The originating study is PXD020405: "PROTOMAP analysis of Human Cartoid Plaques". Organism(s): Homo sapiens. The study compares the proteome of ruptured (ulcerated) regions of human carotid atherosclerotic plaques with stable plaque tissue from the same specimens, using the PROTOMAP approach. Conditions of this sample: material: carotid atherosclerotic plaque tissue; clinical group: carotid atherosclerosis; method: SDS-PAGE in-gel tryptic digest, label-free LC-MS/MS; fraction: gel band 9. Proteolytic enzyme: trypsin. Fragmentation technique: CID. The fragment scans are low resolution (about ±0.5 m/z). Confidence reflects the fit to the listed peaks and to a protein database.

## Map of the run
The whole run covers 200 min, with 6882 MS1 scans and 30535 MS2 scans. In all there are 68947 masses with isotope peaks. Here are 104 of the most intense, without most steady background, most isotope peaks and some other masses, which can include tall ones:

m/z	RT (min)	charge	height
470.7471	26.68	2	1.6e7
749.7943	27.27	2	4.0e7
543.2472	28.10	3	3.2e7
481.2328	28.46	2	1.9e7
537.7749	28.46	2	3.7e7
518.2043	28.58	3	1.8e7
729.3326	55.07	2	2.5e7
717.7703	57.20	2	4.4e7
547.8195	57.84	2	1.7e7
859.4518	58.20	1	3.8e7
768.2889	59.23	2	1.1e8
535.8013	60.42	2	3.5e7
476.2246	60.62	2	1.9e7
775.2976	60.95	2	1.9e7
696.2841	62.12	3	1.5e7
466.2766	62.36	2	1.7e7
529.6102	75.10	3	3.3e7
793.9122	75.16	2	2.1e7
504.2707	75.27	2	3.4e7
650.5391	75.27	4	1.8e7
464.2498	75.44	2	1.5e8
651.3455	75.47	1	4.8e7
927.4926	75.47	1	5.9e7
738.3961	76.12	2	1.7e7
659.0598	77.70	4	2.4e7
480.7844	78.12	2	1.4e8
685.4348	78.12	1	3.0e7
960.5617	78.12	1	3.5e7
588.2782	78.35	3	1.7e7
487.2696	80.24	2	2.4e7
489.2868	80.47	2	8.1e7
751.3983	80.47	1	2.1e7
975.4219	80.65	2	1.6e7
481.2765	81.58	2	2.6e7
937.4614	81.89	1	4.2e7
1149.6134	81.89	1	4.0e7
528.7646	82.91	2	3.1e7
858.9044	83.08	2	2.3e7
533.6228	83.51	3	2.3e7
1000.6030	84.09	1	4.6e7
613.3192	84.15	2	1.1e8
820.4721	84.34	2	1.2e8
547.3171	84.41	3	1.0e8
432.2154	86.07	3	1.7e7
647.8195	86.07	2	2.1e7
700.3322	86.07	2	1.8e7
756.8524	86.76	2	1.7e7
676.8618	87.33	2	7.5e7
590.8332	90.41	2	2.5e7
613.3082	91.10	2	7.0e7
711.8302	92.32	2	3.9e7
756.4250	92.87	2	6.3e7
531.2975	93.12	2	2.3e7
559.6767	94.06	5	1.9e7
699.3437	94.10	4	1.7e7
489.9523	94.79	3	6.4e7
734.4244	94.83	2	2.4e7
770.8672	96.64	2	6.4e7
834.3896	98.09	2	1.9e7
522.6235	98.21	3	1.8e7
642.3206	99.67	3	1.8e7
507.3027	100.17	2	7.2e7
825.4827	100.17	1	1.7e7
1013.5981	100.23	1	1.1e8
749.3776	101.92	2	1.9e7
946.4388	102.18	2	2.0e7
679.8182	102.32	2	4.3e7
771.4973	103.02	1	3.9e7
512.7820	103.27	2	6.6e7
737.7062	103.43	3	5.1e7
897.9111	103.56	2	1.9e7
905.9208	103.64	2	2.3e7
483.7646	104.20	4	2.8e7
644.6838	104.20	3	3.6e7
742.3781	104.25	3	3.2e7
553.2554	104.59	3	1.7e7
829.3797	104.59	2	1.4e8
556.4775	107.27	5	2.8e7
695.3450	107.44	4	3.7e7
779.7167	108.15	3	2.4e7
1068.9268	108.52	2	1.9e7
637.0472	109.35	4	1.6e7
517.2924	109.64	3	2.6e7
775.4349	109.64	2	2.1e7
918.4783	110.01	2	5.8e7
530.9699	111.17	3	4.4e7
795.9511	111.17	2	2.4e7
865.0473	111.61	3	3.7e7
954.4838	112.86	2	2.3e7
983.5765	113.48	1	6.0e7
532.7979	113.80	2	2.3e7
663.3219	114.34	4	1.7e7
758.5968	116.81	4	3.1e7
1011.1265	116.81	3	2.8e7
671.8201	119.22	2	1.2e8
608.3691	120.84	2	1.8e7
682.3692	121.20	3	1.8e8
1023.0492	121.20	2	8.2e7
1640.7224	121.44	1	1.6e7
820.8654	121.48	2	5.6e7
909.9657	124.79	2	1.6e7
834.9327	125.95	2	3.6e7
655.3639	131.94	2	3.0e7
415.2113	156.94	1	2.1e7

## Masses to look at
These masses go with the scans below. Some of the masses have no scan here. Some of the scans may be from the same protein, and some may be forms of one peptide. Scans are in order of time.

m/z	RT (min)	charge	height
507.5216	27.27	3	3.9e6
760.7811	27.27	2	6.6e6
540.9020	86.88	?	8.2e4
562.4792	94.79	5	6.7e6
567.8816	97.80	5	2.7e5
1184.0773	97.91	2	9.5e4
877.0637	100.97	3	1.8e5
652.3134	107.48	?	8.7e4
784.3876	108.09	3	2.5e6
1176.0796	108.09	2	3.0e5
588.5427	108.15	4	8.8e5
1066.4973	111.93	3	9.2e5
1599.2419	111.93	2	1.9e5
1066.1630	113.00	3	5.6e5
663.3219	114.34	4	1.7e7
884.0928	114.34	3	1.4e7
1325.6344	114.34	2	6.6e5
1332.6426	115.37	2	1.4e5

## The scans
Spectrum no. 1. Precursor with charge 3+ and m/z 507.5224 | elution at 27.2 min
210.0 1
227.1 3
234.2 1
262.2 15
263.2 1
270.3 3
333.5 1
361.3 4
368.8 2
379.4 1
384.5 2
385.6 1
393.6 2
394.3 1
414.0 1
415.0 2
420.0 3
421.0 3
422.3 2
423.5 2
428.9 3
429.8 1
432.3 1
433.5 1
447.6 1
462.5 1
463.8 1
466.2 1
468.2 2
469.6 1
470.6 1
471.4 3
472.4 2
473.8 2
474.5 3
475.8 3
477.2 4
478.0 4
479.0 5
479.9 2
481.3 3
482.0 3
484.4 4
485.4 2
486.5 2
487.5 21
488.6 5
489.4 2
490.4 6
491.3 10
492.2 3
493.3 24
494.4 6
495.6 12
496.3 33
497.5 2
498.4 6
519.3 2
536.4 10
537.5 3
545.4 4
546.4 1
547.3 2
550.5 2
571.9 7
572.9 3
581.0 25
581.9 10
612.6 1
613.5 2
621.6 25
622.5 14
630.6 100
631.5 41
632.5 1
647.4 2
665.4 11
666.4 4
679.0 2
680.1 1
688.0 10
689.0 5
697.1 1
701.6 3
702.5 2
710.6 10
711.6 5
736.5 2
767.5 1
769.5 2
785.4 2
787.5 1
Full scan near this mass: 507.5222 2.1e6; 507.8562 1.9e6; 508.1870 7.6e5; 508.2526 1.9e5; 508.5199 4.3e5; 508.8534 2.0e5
Ions assigned: 262.2 [y2 or b2], 361.3 [b3], 422.3 [y3], 487.5 [y8^2+], 493.3 [b9^2+], 536.4 [y4], 537.5 [y4 isotope], 547.3 [b5], 581.0 [y10^2+], 621.6 [b11-H2O^2+ or y11-H2O^2+], 630.6 [y11^2+ or b11^2+], 647.4 [y5-H2O], 665.4 [y5], 666.4 [y5 isotope], 688.0 [b12^2+], 710.6 [y12^2+]
What it could be: {"TC(cam)VADESAENC(cam)DK with a sodium ion in place of a proton (+21.982 Da); the site is not settled": "90%"}
From: Albumin (ALB, P02768)

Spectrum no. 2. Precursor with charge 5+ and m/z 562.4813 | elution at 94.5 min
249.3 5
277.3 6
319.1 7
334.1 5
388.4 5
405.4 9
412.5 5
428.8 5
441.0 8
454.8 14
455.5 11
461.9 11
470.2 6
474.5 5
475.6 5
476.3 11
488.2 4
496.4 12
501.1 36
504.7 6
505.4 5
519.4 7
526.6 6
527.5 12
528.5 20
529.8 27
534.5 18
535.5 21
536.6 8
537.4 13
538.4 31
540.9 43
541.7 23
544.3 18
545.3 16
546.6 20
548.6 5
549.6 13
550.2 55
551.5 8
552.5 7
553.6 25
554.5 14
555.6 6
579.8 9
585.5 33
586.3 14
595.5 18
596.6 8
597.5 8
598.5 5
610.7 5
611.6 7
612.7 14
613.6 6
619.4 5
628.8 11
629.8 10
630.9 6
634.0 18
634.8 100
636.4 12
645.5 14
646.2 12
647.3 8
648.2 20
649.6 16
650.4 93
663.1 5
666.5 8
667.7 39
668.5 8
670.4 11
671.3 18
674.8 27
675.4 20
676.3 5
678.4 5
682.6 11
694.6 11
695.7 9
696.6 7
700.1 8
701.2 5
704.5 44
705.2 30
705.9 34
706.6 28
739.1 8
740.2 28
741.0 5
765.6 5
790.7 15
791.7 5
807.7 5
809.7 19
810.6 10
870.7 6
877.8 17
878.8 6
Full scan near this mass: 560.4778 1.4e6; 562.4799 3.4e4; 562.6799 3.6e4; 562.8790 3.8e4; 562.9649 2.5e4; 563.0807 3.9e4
Ions assigned: no ion series assigned
What it could be: none found

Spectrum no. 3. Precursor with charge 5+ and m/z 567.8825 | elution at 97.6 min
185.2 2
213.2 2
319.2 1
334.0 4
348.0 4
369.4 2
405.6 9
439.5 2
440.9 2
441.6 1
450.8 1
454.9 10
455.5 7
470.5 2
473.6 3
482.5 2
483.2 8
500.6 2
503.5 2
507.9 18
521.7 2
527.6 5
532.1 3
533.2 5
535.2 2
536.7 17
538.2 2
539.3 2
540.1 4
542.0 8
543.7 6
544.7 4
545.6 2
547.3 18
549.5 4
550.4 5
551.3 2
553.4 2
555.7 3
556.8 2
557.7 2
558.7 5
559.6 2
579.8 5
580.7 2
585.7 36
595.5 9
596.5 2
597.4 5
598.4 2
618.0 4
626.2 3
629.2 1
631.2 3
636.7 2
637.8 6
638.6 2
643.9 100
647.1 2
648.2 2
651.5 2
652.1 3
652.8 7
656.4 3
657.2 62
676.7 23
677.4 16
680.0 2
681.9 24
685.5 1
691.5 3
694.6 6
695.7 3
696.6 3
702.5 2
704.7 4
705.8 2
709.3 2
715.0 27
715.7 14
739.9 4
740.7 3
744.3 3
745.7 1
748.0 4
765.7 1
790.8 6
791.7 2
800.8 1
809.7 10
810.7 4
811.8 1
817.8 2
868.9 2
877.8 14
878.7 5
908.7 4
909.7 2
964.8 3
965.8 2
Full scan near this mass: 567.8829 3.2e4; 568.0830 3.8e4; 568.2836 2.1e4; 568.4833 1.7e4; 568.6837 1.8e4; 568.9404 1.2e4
Ions assigned: 405.6 [b7^2+], 454.9 [b8^2+], 595.5 [b5], 596.5 [b5 isotope], 676.7 [y16^3+ or b6-H2O], 677.4 [b6-NH3], 694.6 [b6], 704.7 [y11^2+], 715.0 [b12^2+ or y17^3+], 809.7 [b7], 810.7 [b7 isotope], 908.7 [b8], 909.7 [b8 isotope], 964.8 [y15^2+]
What it could be: {"LVRPEVDVM(cam)C(cam)TAFHDNEETFLKK": "55%", "LVRPEVD(cam)VMC(cam)TAFHDNEETFLKK": "15%", "LVRPEVDVMC(cam)TAFHDNE(cam)ETFLKK": "5%"}
From: Albumin (ALB, P02768), if the peptide is right

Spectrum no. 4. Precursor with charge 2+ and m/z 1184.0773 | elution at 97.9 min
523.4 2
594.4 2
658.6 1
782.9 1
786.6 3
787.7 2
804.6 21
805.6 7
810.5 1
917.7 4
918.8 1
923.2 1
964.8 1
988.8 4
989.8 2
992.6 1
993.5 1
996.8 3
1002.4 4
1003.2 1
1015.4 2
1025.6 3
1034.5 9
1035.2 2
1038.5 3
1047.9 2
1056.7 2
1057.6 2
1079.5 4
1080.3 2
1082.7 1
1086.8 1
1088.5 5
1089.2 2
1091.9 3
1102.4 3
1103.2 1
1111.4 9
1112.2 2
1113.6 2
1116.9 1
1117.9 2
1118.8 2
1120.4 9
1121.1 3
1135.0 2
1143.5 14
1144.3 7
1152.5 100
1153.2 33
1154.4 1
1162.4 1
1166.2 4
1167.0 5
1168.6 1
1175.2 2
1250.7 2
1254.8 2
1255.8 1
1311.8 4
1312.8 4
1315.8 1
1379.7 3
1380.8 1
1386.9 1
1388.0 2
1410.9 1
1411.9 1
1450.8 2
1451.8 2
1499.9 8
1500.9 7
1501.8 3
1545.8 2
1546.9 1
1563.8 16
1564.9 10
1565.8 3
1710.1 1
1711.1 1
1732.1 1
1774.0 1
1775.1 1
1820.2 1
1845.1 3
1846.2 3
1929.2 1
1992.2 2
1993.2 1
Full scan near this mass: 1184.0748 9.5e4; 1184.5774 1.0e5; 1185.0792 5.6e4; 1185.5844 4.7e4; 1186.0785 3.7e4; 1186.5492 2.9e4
Ions assigned: 523.4 [y4], 594.4 [y5], 786.6 [y7-H2O], 804.6 [y7], 805.6 [y7 isotope], 917.7 [y8], 918.8 [y8 isotope], 988.8 [y9], 989.8 [y9 isotope], 1038.5 [b9-H2O], 1056.7 [b9], 1057.6 [b9 isotope], 1091.9 [y19^2+], 1111.4 [b20^2+ or y20-H2O^2+], 1113.6 [b10], 1117.9 [y10], 1118.8 [y10 isotope], 1120.4 [y20^2+], 1175.2 [parent-H2O^2+], 1250.7 [b11], 1311.8 [y12], 1312.8 [y12 isotope], 1379.7 [b12], 1380.8 [b12 isotope], 1450.8 [b13], 1451.8 [b13 isotope], 1563.8 [b14], 1564.9 [b14 isotope], 1774.0 [b16], 1775.1 [b16 isotope], 1845.1 [b17], 1846.2 [b17 isotope]
What it could be: {"KGETFSC(cam)M(ox)VGHEALPLAFTQK": "99%"}
From: Immunoglobulin alpha-2 heavy chain (P0DOX2) (or a close relative)

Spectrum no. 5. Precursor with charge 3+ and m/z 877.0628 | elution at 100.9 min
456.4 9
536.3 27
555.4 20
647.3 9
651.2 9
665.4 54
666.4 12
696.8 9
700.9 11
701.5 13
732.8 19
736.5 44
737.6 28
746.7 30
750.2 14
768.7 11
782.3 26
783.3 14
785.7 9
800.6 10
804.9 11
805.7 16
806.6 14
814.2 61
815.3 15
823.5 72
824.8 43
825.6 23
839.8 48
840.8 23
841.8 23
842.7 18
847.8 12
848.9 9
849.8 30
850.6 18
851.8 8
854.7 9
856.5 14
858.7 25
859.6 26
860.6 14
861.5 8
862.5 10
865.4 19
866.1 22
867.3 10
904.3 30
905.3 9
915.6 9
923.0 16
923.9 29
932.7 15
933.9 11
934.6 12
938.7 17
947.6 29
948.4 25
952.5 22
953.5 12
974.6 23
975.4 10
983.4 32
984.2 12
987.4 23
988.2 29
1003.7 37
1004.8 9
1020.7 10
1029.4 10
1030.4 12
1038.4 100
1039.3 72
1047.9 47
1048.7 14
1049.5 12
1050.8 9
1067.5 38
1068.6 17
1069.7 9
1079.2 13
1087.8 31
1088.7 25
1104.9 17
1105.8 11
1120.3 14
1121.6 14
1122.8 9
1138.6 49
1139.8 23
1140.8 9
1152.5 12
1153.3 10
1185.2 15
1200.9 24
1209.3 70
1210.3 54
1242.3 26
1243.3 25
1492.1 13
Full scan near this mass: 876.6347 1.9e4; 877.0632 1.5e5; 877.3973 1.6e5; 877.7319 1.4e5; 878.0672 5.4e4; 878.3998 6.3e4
Compared with scan 1, the neutral mass is about 1108.62 Da heavier. Shared peaks include that scan's y4 and y5. Shifted by that mass, divided by the ion's charge: scan 1's b9^2+ to 1047.9 (b19^2+ here), b12^2+ to 1242.3 (b22^2+ here).
Ions assigned: 456.4 [b4], 536.3 [y4], 665.4 [y5], 666.4 [y5 isotope], 736.5 [y6], 746.7 [b13^2+], 750.2 [y13^2+], 782.3 [b14^2+], 814.2 [y14^2+], 823.5 [y7], 839.8 [b15^2+ or y22^3+], 849.8 [y15^2+], 904.3 [b16^2+], 915.6 [b8-NH3], 923.0 [y16^2+], 932.7 [b8], 947.6 [b17^2+], 952.5 [y8], 953.5 [y8 isotope], 983.4 [b18^2+], 1003.7 [b9], 1004.8 [b9 isotope], 1038.4 [y18^2+], 1047.9 [b19^2+], 1067.5 [y9], 1068.6 [y9 isotope], 1087.8 [y19^2+], 1104.9 [b20^2+], 1121.6 [y10-NH3], 1138.6 [y10], 1139.8 [y10 isotope], 1152.5 [y20^2+], 1209.3 [y21^2+], 1242.3 [b22^2+]
What it could be: {"LVNEVTEFAKTC(cam)VADESAENC(cam)DK": "99%"}
From: Albumin (ALB, P02768)

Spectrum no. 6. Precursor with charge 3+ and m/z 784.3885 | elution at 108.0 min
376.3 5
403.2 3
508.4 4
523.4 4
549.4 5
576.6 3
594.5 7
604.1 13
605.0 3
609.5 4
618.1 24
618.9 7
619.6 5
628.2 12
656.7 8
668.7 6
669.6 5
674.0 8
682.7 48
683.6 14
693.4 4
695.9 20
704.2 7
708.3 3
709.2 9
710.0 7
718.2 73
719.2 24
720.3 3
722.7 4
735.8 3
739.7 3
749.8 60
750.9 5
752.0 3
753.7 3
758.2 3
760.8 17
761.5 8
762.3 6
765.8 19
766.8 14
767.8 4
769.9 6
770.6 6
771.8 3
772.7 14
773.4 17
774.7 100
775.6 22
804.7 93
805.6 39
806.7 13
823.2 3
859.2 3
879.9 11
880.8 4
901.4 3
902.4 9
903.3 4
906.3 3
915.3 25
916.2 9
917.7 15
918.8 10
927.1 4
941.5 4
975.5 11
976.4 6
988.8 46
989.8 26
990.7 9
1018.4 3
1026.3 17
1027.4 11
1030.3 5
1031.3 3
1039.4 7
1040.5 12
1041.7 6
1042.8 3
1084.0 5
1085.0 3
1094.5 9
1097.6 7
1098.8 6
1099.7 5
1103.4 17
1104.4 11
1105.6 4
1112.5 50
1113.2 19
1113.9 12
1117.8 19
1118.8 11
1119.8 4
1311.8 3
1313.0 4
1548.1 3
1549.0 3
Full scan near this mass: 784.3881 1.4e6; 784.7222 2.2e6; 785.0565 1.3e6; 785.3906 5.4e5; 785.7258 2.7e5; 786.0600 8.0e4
Against scan 4, this peptide measures about 16.00 Da lighter. Recurring here: scan 4's y4, y5, y7, y8, y10 and y12. Moved by the same mass, divided by the ion's charge: that scan's b9 to 1040.5, b10 to 1097.6, y20^2+ to 1112.5.
Ions assigned: 376.3 [y3], 523.4 [y4], 576.6 [y5-H2O], 594.5 [y5], 618.1 [b11^2+], 628.2 [y11^2+], 656.7 [y12^2+], 682.7 [b12^2+], 709.2 [b13-H2O^2+], 718.2 [b13^2+], 774.7 [b14^2+], 804.7 [y7], 805.6 [y7 isotope], 823.2 [b15^2+], 879.9 [b16^2+], 915.3 [b17^2+], 917.7 [y8], 918.8 [y8 isotope], 941.5 [b8], 988.8 [y9 or b18^2+], 1039.4 [b19^2+], 1040.5 [b9], 1041.7 [b9 isotope], 1097.6 [b10], 1098.8 [b10 isotope], 1103.4 [b20^2+ or y20-H2O^2+], 1112.5 [y20^2+], 1117.8 [y10], 1118.8 [y10 isotope], 1311.8 [y12]
What it could be: {"KGETFSC(cam)MVGHEALPLAFTQK": "99%"}
From: Immunoglobulin alpha-2 heavy chain (P0DOX2) (or a close relative)

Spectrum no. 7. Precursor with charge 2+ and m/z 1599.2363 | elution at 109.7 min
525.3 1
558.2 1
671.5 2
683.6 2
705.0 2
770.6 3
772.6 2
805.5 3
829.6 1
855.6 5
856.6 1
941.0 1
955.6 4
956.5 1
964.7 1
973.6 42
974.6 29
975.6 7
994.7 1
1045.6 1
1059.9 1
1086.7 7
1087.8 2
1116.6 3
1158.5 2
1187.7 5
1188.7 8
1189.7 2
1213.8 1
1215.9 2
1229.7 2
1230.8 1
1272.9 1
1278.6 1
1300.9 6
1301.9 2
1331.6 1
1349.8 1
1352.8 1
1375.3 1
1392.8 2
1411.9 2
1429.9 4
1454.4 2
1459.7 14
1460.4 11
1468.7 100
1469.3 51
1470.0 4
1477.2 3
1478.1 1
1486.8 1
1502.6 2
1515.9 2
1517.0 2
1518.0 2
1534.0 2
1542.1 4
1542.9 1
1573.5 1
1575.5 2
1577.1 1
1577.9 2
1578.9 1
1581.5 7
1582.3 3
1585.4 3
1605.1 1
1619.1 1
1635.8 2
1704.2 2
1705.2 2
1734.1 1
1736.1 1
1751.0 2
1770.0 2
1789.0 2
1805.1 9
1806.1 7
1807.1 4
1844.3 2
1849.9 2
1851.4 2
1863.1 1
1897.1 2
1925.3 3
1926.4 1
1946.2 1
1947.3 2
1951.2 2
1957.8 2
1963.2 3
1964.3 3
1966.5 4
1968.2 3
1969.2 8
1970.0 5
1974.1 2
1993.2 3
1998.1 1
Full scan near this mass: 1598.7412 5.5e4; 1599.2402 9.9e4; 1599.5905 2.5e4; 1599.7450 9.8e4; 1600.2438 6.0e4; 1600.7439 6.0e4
Ions assigned: 805.5 [y7], 955.6 [y9-H2O], 973.6 [y9], 974.6 [y9 isotope], 1086.7 [y10], 1087.8 [y10 isotope], 1116.6 [b11], 1187.7 [y11], 1300.9 [y12], 1301.9 [y12 isotope], 1392.8 [b13], 1429.9 [y13], 1459.7 [y28-H2O^2+], 1468.7 [y28^2+], 1517.0 [y14], 1518.0 [y14 isotope], 1751.0 [b17-H2O], 1951.2 [y18-H2O], 1969.2 [y18], 1970.0 [y18 isotope]
What it could be: {"NFPPSQDASGDLYTTSSQ(deam)LTLPATQC(cam)PDGK": "80%"}
From: Immunoglobulin alpha-2 heavy chain (P0DOX2) (or a close relative), if the peptide is right

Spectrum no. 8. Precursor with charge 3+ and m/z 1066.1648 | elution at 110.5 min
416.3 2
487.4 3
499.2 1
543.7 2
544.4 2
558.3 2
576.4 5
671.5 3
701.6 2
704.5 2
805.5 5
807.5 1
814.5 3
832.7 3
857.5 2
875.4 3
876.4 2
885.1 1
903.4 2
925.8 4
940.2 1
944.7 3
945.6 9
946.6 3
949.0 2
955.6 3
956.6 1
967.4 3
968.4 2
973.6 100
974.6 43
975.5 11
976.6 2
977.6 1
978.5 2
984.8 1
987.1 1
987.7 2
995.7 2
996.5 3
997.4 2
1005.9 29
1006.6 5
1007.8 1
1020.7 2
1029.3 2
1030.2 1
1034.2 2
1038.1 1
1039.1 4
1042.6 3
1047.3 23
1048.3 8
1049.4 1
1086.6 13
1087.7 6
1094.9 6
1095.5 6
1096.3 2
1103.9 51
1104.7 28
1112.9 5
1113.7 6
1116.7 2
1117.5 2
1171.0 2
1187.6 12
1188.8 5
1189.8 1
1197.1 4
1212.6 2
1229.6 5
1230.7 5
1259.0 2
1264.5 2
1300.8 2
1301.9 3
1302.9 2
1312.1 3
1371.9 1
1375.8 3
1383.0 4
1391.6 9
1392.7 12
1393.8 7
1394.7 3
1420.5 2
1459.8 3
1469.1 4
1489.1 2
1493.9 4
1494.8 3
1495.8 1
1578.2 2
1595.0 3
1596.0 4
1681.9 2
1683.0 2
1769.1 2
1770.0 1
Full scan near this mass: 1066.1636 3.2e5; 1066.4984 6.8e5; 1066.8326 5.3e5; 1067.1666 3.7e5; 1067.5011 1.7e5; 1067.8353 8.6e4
Ions assigned: 416.3 [y4], 487.4 [y9^2+], 576.4 [y5], 671.5 [b6], 704.5 [y6], 805.5 [y7], 857.5 [b8], 973.6 [y9], 974.6 [y9 isotope], 996.5 [b19-H2O^2+], 1005.9 [b19^2+], 1047.3 [b20-H2O^2+], 1086.6 [y10], 1087.7 [y10 isotope], 1103.9 [b21-H2O^2+], 1187.6 [y11], 1188.8 [y11 isotope], 1212.6 [b12-NH3], 1229.6 [b12], 1230.7 [b12 isotope], 1300.8 [y12], 1391.6 [b26^2+], 1392.7 [b13], 1393.8 [b13 isotope]
What it could be: {"NFPPSQDASGDLYTTSSQLTLPATQC(cam)PDGK": "99%"}
From: Immunoglobulin alpha-2 heavy chain (P0DOX2) (or a close relative)

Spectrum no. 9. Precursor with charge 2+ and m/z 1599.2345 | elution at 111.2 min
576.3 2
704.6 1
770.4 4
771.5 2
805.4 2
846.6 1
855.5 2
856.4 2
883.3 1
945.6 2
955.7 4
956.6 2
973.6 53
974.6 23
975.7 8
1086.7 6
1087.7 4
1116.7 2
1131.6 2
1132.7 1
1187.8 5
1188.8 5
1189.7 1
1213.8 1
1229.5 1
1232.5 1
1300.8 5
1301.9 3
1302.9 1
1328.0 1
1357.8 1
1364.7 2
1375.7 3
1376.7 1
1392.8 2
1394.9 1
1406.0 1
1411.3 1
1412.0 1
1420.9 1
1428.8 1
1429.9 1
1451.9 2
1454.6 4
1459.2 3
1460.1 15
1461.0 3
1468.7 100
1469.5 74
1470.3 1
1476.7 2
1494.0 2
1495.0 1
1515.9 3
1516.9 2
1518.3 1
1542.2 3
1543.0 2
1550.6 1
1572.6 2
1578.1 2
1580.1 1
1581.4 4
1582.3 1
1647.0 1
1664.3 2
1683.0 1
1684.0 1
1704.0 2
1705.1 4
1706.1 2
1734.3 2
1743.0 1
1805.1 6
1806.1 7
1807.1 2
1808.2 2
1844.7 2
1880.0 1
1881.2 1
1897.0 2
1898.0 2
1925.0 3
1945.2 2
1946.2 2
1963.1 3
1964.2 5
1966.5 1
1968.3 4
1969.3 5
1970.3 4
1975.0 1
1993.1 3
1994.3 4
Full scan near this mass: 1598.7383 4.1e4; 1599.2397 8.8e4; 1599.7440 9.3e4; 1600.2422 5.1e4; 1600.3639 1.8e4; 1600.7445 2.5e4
Relative to scan 8, this peptide measures about 0.98 Da heavier. Shared peaks include that scan's b13, y9, y10, y11 and y12.
Ions assigned: 955.7 [y9-H2O], 973.6 [y9], 974.6 [y9 isotope], 1086.7 [y10], 1087.7 [y10 isotope], 1116.7 [b11], 1187.8 [y11], 1188.8 [y11 isotope], 1300.8 [y12], 1301.9 [y12 isotope], 1375.7 [b13-NH3], 1376.7 [b13-NH3 isotope], 1392.8 [b13], 1460.1 [y28-H2O^2+], 1468.7 [y28^2+], 1516.9 [y14], 1705.1 [y16], 1706.1 [y16 isotope], 1993.1 [b19-H2O], 1994.3 [b19-H2O isotope]
What it could be: {"NFPPSQDASGDLYTTSSQ(deam)LTLPATQC(cam)PDGK": "65%", "NFPPSQ(deam)DASGDLYTTSSQLTLPATQC(cam)PDGK": "15%"}
From: Immunoglobulin alpha-2 heavy chain (P0DOX2) (or a close relative), if the peptide is right

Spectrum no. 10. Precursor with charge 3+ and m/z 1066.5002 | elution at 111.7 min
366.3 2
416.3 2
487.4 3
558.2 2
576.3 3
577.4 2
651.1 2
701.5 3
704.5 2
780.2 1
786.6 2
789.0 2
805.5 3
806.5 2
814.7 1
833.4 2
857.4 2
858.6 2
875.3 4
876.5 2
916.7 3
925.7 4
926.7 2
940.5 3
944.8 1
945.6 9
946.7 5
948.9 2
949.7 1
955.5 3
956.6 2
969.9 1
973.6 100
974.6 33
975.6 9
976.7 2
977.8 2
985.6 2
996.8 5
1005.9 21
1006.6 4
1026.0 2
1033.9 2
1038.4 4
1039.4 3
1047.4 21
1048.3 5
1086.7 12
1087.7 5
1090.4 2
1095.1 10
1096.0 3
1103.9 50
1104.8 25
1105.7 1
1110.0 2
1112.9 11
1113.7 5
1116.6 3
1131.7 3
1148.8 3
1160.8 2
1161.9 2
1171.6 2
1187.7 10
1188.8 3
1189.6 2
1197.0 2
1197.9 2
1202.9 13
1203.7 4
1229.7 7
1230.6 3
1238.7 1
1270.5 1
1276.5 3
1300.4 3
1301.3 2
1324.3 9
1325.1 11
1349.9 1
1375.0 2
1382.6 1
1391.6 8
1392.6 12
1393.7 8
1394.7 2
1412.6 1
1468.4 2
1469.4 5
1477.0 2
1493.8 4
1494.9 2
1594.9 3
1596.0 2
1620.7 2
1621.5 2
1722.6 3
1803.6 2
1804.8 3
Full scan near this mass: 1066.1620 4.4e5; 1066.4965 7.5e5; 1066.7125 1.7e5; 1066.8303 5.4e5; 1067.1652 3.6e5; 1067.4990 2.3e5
Ions assigned: 416.3 [y4], 487.4 [y9^2+], 576.3 [y5], 805.5 [y7], 806.5 [y7 isotope], 955.5 [y9-H2O], 973.6 [y9], 974.6 [y9 isotope], 996.8 [b19-H2O^2+], 1005.9 [b19^2+], 1047.4 [b20-H2O^2+], 1086.7 [y10], 1087.7 [y10 isotope], 1103.9 [b21-H2O^2+], 1112.9 [b21^2+], 1116.6 [b11], 1187.7 [y11], 1188.8 [y11 isotope], 1229.7 [b12], 1230.6 [b12 isotope], 1392.6 [b13], 1393.7 [b13 isotope], 1468.4 [y28^2+], 1493.8 [b14], 1494.9 [b14 isotope], 1594.9 [b15], 1596.0 [b15 isotope]
What it could be: {"NFPPSQDASGDLYTTSSQLTLPATQC(cam)PDGK as its M+1 isotope": "75%", "NFPPSQDASGDLYTTSSQ(deam)LTLPATQC(cam)PDGK": "10%"}
From: Immunoglobulin alpha-2 heavy chain (P0DOX2) (or a close relative), if the peptide is right

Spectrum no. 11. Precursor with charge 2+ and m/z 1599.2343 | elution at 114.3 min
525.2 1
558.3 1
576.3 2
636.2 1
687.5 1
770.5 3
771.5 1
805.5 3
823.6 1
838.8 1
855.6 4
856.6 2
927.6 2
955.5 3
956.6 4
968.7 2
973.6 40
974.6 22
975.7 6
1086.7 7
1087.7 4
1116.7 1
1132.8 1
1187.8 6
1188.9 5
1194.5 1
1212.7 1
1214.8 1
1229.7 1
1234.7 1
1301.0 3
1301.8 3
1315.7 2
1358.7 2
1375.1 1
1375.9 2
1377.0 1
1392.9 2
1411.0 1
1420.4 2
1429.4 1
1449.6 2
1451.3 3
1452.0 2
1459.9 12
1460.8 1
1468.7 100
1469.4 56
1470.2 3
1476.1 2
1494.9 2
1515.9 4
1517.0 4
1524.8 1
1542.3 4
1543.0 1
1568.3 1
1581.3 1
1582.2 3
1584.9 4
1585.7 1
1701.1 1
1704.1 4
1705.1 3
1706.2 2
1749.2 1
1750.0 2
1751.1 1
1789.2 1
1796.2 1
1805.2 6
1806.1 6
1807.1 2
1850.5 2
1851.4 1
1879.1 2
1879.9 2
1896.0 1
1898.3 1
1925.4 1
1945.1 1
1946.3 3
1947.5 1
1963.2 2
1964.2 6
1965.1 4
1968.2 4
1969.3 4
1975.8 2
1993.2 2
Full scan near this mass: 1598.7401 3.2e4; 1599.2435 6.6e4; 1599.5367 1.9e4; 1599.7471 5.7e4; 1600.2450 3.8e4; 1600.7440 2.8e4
Relative to scan 8, this peptide measures about 0.98 Da heavier. Recurring here: that scan's b13, y7, y9, y10, y11 and y12.
Ions assigned: 805.5 [y7], 955.5 [y9-H2O], 956.6 [y9-NH3], 973.6 [y9], 974.6 [y9 isotope], 1086.7 [y10], 1087.7 [y10 isotope], 1187.8 [y11], 1188.9 [y11 isotope], 1301.0 [y12], 1392.9 [b13], 1420.4 [y27^2+], 1459.9 [y28-H2O^2+], 1468.7 [y28^2+], 1517.0 [y14], 1542.3 [y29^2+], 1993.2 [b19-H2O]
What it could be: {"NFPPSQDASGDLYTTSSQ(deam)LTLPATQC(cam)PDGK": "65%", "NFPPSQ(deam)DASGDLYTTSSQLTLPATQC(cam)PDGK": "5%"}
From: Immunoglobulin alpha-2 heavy chain (P0DOX2) (or a close relative), if the peptide is right

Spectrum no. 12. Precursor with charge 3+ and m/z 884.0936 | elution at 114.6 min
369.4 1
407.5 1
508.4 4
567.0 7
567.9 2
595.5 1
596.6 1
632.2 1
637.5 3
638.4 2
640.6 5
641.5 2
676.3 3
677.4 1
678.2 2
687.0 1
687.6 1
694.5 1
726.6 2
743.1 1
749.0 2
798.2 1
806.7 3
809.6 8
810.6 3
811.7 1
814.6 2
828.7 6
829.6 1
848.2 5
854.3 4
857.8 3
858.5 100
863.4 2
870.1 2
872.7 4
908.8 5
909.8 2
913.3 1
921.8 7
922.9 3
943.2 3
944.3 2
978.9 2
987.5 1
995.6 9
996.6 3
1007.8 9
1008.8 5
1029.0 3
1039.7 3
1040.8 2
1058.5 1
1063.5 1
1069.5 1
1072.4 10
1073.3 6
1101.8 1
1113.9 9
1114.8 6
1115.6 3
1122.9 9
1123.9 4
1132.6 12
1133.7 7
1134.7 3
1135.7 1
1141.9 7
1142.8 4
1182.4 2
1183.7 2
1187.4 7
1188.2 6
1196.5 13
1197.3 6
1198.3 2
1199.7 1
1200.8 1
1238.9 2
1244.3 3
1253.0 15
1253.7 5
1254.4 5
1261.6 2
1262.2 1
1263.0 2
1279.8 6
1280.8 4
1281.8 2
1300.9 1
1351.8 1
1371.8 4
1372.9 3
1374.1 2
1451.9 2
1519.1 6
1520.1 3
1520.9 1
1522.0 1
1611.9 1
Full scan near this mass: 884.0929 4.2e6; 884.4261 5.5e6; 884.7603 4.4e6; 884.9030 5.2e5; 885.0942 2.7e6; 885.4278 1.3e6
Ions assigned: 508.4 [y4], 567.0 [y9^2+], 637.5 [y5], 638.4 [y5 isotope], 640.6 [y10^2+], 806.7 [y13^2+], 809.6 [b7], 810.6 [b7 isotope], 828.7 [b14^2+], 908.8 [b8], 909.8 [b8 isotope], 943.2 [b16^2+], 995.6 [y8], 996.6 [y8 isotope], 1007.8 [b17^2+], 1039.7 [b9], 1040.8 [b9 isotope], 1072.4 [b18^2+], 1113.9 [b19-H2O^2+], 1122.9 [b19^2+], 1132.6 [y9], 1133.7 [y9 isotope], 1141.9 [y19^2+], 1196.5 [b20^2+], 1253.0 [b21^2+], 1279.8 [y10], 1280.8 [y10 isotope], 1371.8 [b12], 1372.9 [b12 isotope]
What it could be: {"LVRPEVDVMC(cam)TAFHDNEETFLK": "99%"}
From: Albumin (ALB, P02768)

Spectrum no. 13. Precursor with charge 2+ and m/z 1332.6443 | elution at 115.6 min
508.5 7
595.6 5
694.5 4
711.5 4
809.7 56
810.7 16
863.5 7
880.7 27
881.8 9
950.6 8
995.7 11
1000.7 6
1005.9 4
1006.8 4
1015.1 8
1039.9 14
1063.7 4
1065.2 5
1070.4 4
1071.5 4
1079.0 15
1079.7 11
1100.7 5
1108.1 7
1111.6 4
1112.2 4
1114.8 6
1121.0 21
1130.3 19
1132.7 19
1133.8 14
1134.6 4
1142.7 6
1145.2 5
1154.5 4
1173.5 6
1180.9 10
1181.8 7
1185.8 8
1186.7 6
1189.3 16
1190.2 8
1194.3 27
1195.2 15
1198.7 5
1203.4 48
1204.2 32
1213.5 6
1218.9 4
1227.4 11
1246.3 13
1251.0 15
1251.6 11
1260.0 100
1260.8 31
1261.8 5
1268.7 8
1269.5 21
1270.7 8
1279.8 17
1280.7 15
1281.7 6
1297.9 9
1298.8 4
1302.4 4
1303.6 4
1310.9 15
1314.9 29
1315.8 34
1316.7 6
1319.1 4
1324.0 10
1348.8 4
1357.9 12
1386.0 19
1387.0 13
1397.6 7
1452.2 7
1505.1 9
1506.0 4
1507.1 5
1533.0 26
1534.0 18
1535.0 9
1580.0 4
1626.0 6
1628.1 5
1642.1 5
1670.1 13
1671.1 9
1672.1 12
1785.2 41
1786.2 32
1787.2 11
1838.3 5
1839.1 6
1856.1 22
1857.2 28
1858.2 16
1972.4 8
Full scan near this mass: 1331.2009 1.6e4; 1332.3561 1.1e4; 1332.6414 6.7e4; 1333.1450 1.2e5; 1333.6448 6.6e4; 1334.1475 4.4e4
Relative to scan 12, this peptide measures about 14.02 Da heavier. The peaks in common include that scan's b7, b9, y4, y8, y9 and y10. Shifted by that mass, divided by the ion's charge: that scan's b12 to 1386.0, b20^2+ to 1203.4, b21^2+ to 1260.0.
Ions assigned: 508.5 [y4], 595.6 [b5], 694.5 [b6], 809.7 [b7], 810.7 [b7 isotope], 880.7 [y7], 881.8 [y7 isotope], 995.7 [y8], 1039.9 [b9], 1114.8 [y9-H2O], 1132.7 [y9], 1133.8 [y9 isotope], 1185.8 [a10], 1203.4 [b20^2+], 1260.0 [b21^2+], 1279.8 [y10], 1280.7 [y10 isotope], 1297.9 [b11-NH3], 1298.8 [b11-NH3 isotope], 1314.9 [b11], 1324.0 [parent-H2O^2+], 1357.9 [a12], 1386.0 [b12], 1387.0 [b12 isotope], 1533.0 [b13], 1534.0 [b13 isotope], 1626.0 [y13], 1642.1 [a14], 1670.1 [b14], 1671.1 [b14 isotope], 1785.2 [b15], 1786.2 [b15 isotope], 1856.1 [y15], 1857.2 [y15 isotope]
What it could be: {"LVRPEVDVMC(pam)TAFHDNEETFLK": "70%"}
From: Albumin (ALB, P02768), if the peptide is right

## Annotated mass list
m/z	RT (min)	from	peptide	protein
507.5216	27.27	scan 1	TC(cam)VADESAENC(cam)DK and a sodium ion in place of a proton (+21.982 Da), position not fixed by the fragments	ALB
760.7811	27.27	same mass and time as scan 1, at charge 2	TC(cam)VADESAENC(cam)DK with a sodium ion in place of a proton (+21.982 Da) (unlocalised)	ALB
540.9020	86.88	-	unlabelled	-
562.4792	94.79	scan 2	unlabelled	-
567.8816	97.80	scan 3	LVRPEVDVM(cam)C(cam)TAFHDNEETFLKK (uncertain)	ALB, if the peptide is right
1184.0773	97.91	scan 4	KGETFSC(cam)M(ox)VGHEALPLAFTQK	Immunoglobulin alpha-2 heavy chain (P0DOX2) (or a close relative)
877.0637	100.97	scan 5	LVNEVTEFAKTC(cam)VADESAENC(cam)DK	ALB
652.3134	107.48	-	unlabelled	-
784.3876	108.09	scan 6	KGETFSC(cam)MVGHEALPLAFTQK	Immunoglobulin alpha-2 heavy chain (P0DOX2) (or a close relative)
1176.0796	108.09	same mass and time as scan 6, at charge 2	KGETFSC(cam)MVGHEALPLAFTQK	Immunoglobulin alpha-2 heavy chain (P0DOX2) (or a close relative)
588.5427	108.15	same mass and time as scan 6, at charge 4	KGETFSC(cam)MVGHEALPLAFTQK	Immunoglobulin alpha-2 heavy chain (P0DOX2) (or a close relative)
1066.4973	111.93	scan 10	NFPPSQDASGDLYTTSSQLTLPATQC(cam)PDGK as its M+1 isotope (uncertain)	Immunoglobulin alpha-2 heavy chain (P0DOX2) (or a close relative), if the peptide is right
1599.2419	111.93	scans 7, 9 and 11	NFPPSQDASGDLYTTSSQ(deam)LTLPATQC(cam)PDGK (uncertain)	Immunoglobulin alpha-2 heavy chain (P0DOX2) (or a close relative), if the peptide is right
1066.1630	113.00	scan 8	NFPPSQDASGDLYTTSSQLTLPATQC(cam)PDGK	Immunoglobulin alpha-2 heavy chain (P0DOX2) (or a close relative)
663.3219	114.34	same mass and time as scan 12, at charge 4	LVRPEVDVMC(cam)TAFHDNEETFLK	ALB
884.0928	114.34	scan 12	LVRPEVDVMC(cam)TAFHDNEETFLK	ALB
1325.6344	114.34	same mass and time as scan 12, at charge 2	LVRPEVDVMC(cam)TAFHDNEETFLK	ALB
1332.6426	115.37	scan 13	LVRPEVDVMC(pam)TAFHDNEETFLK (uncertain)	ALB, if the peptide is right

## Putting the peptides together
- Scans 1, 5 and 12: 3 peptides of Albumin (ALB, P02768). These scans cover residues 66-88 and 139-160 of its 609 residues. Scans 3 and 13 may belong here too.
- Scans 4, 6 and 8: 2 peptides of Immunoglobulin alpha-2 heavy chain (P0DOX2). These scans cover residues 167-196 and 409-429 of its 455 residues. Each could also come from a close relative. Scans 7, 9, 10 and 11 may belong here too.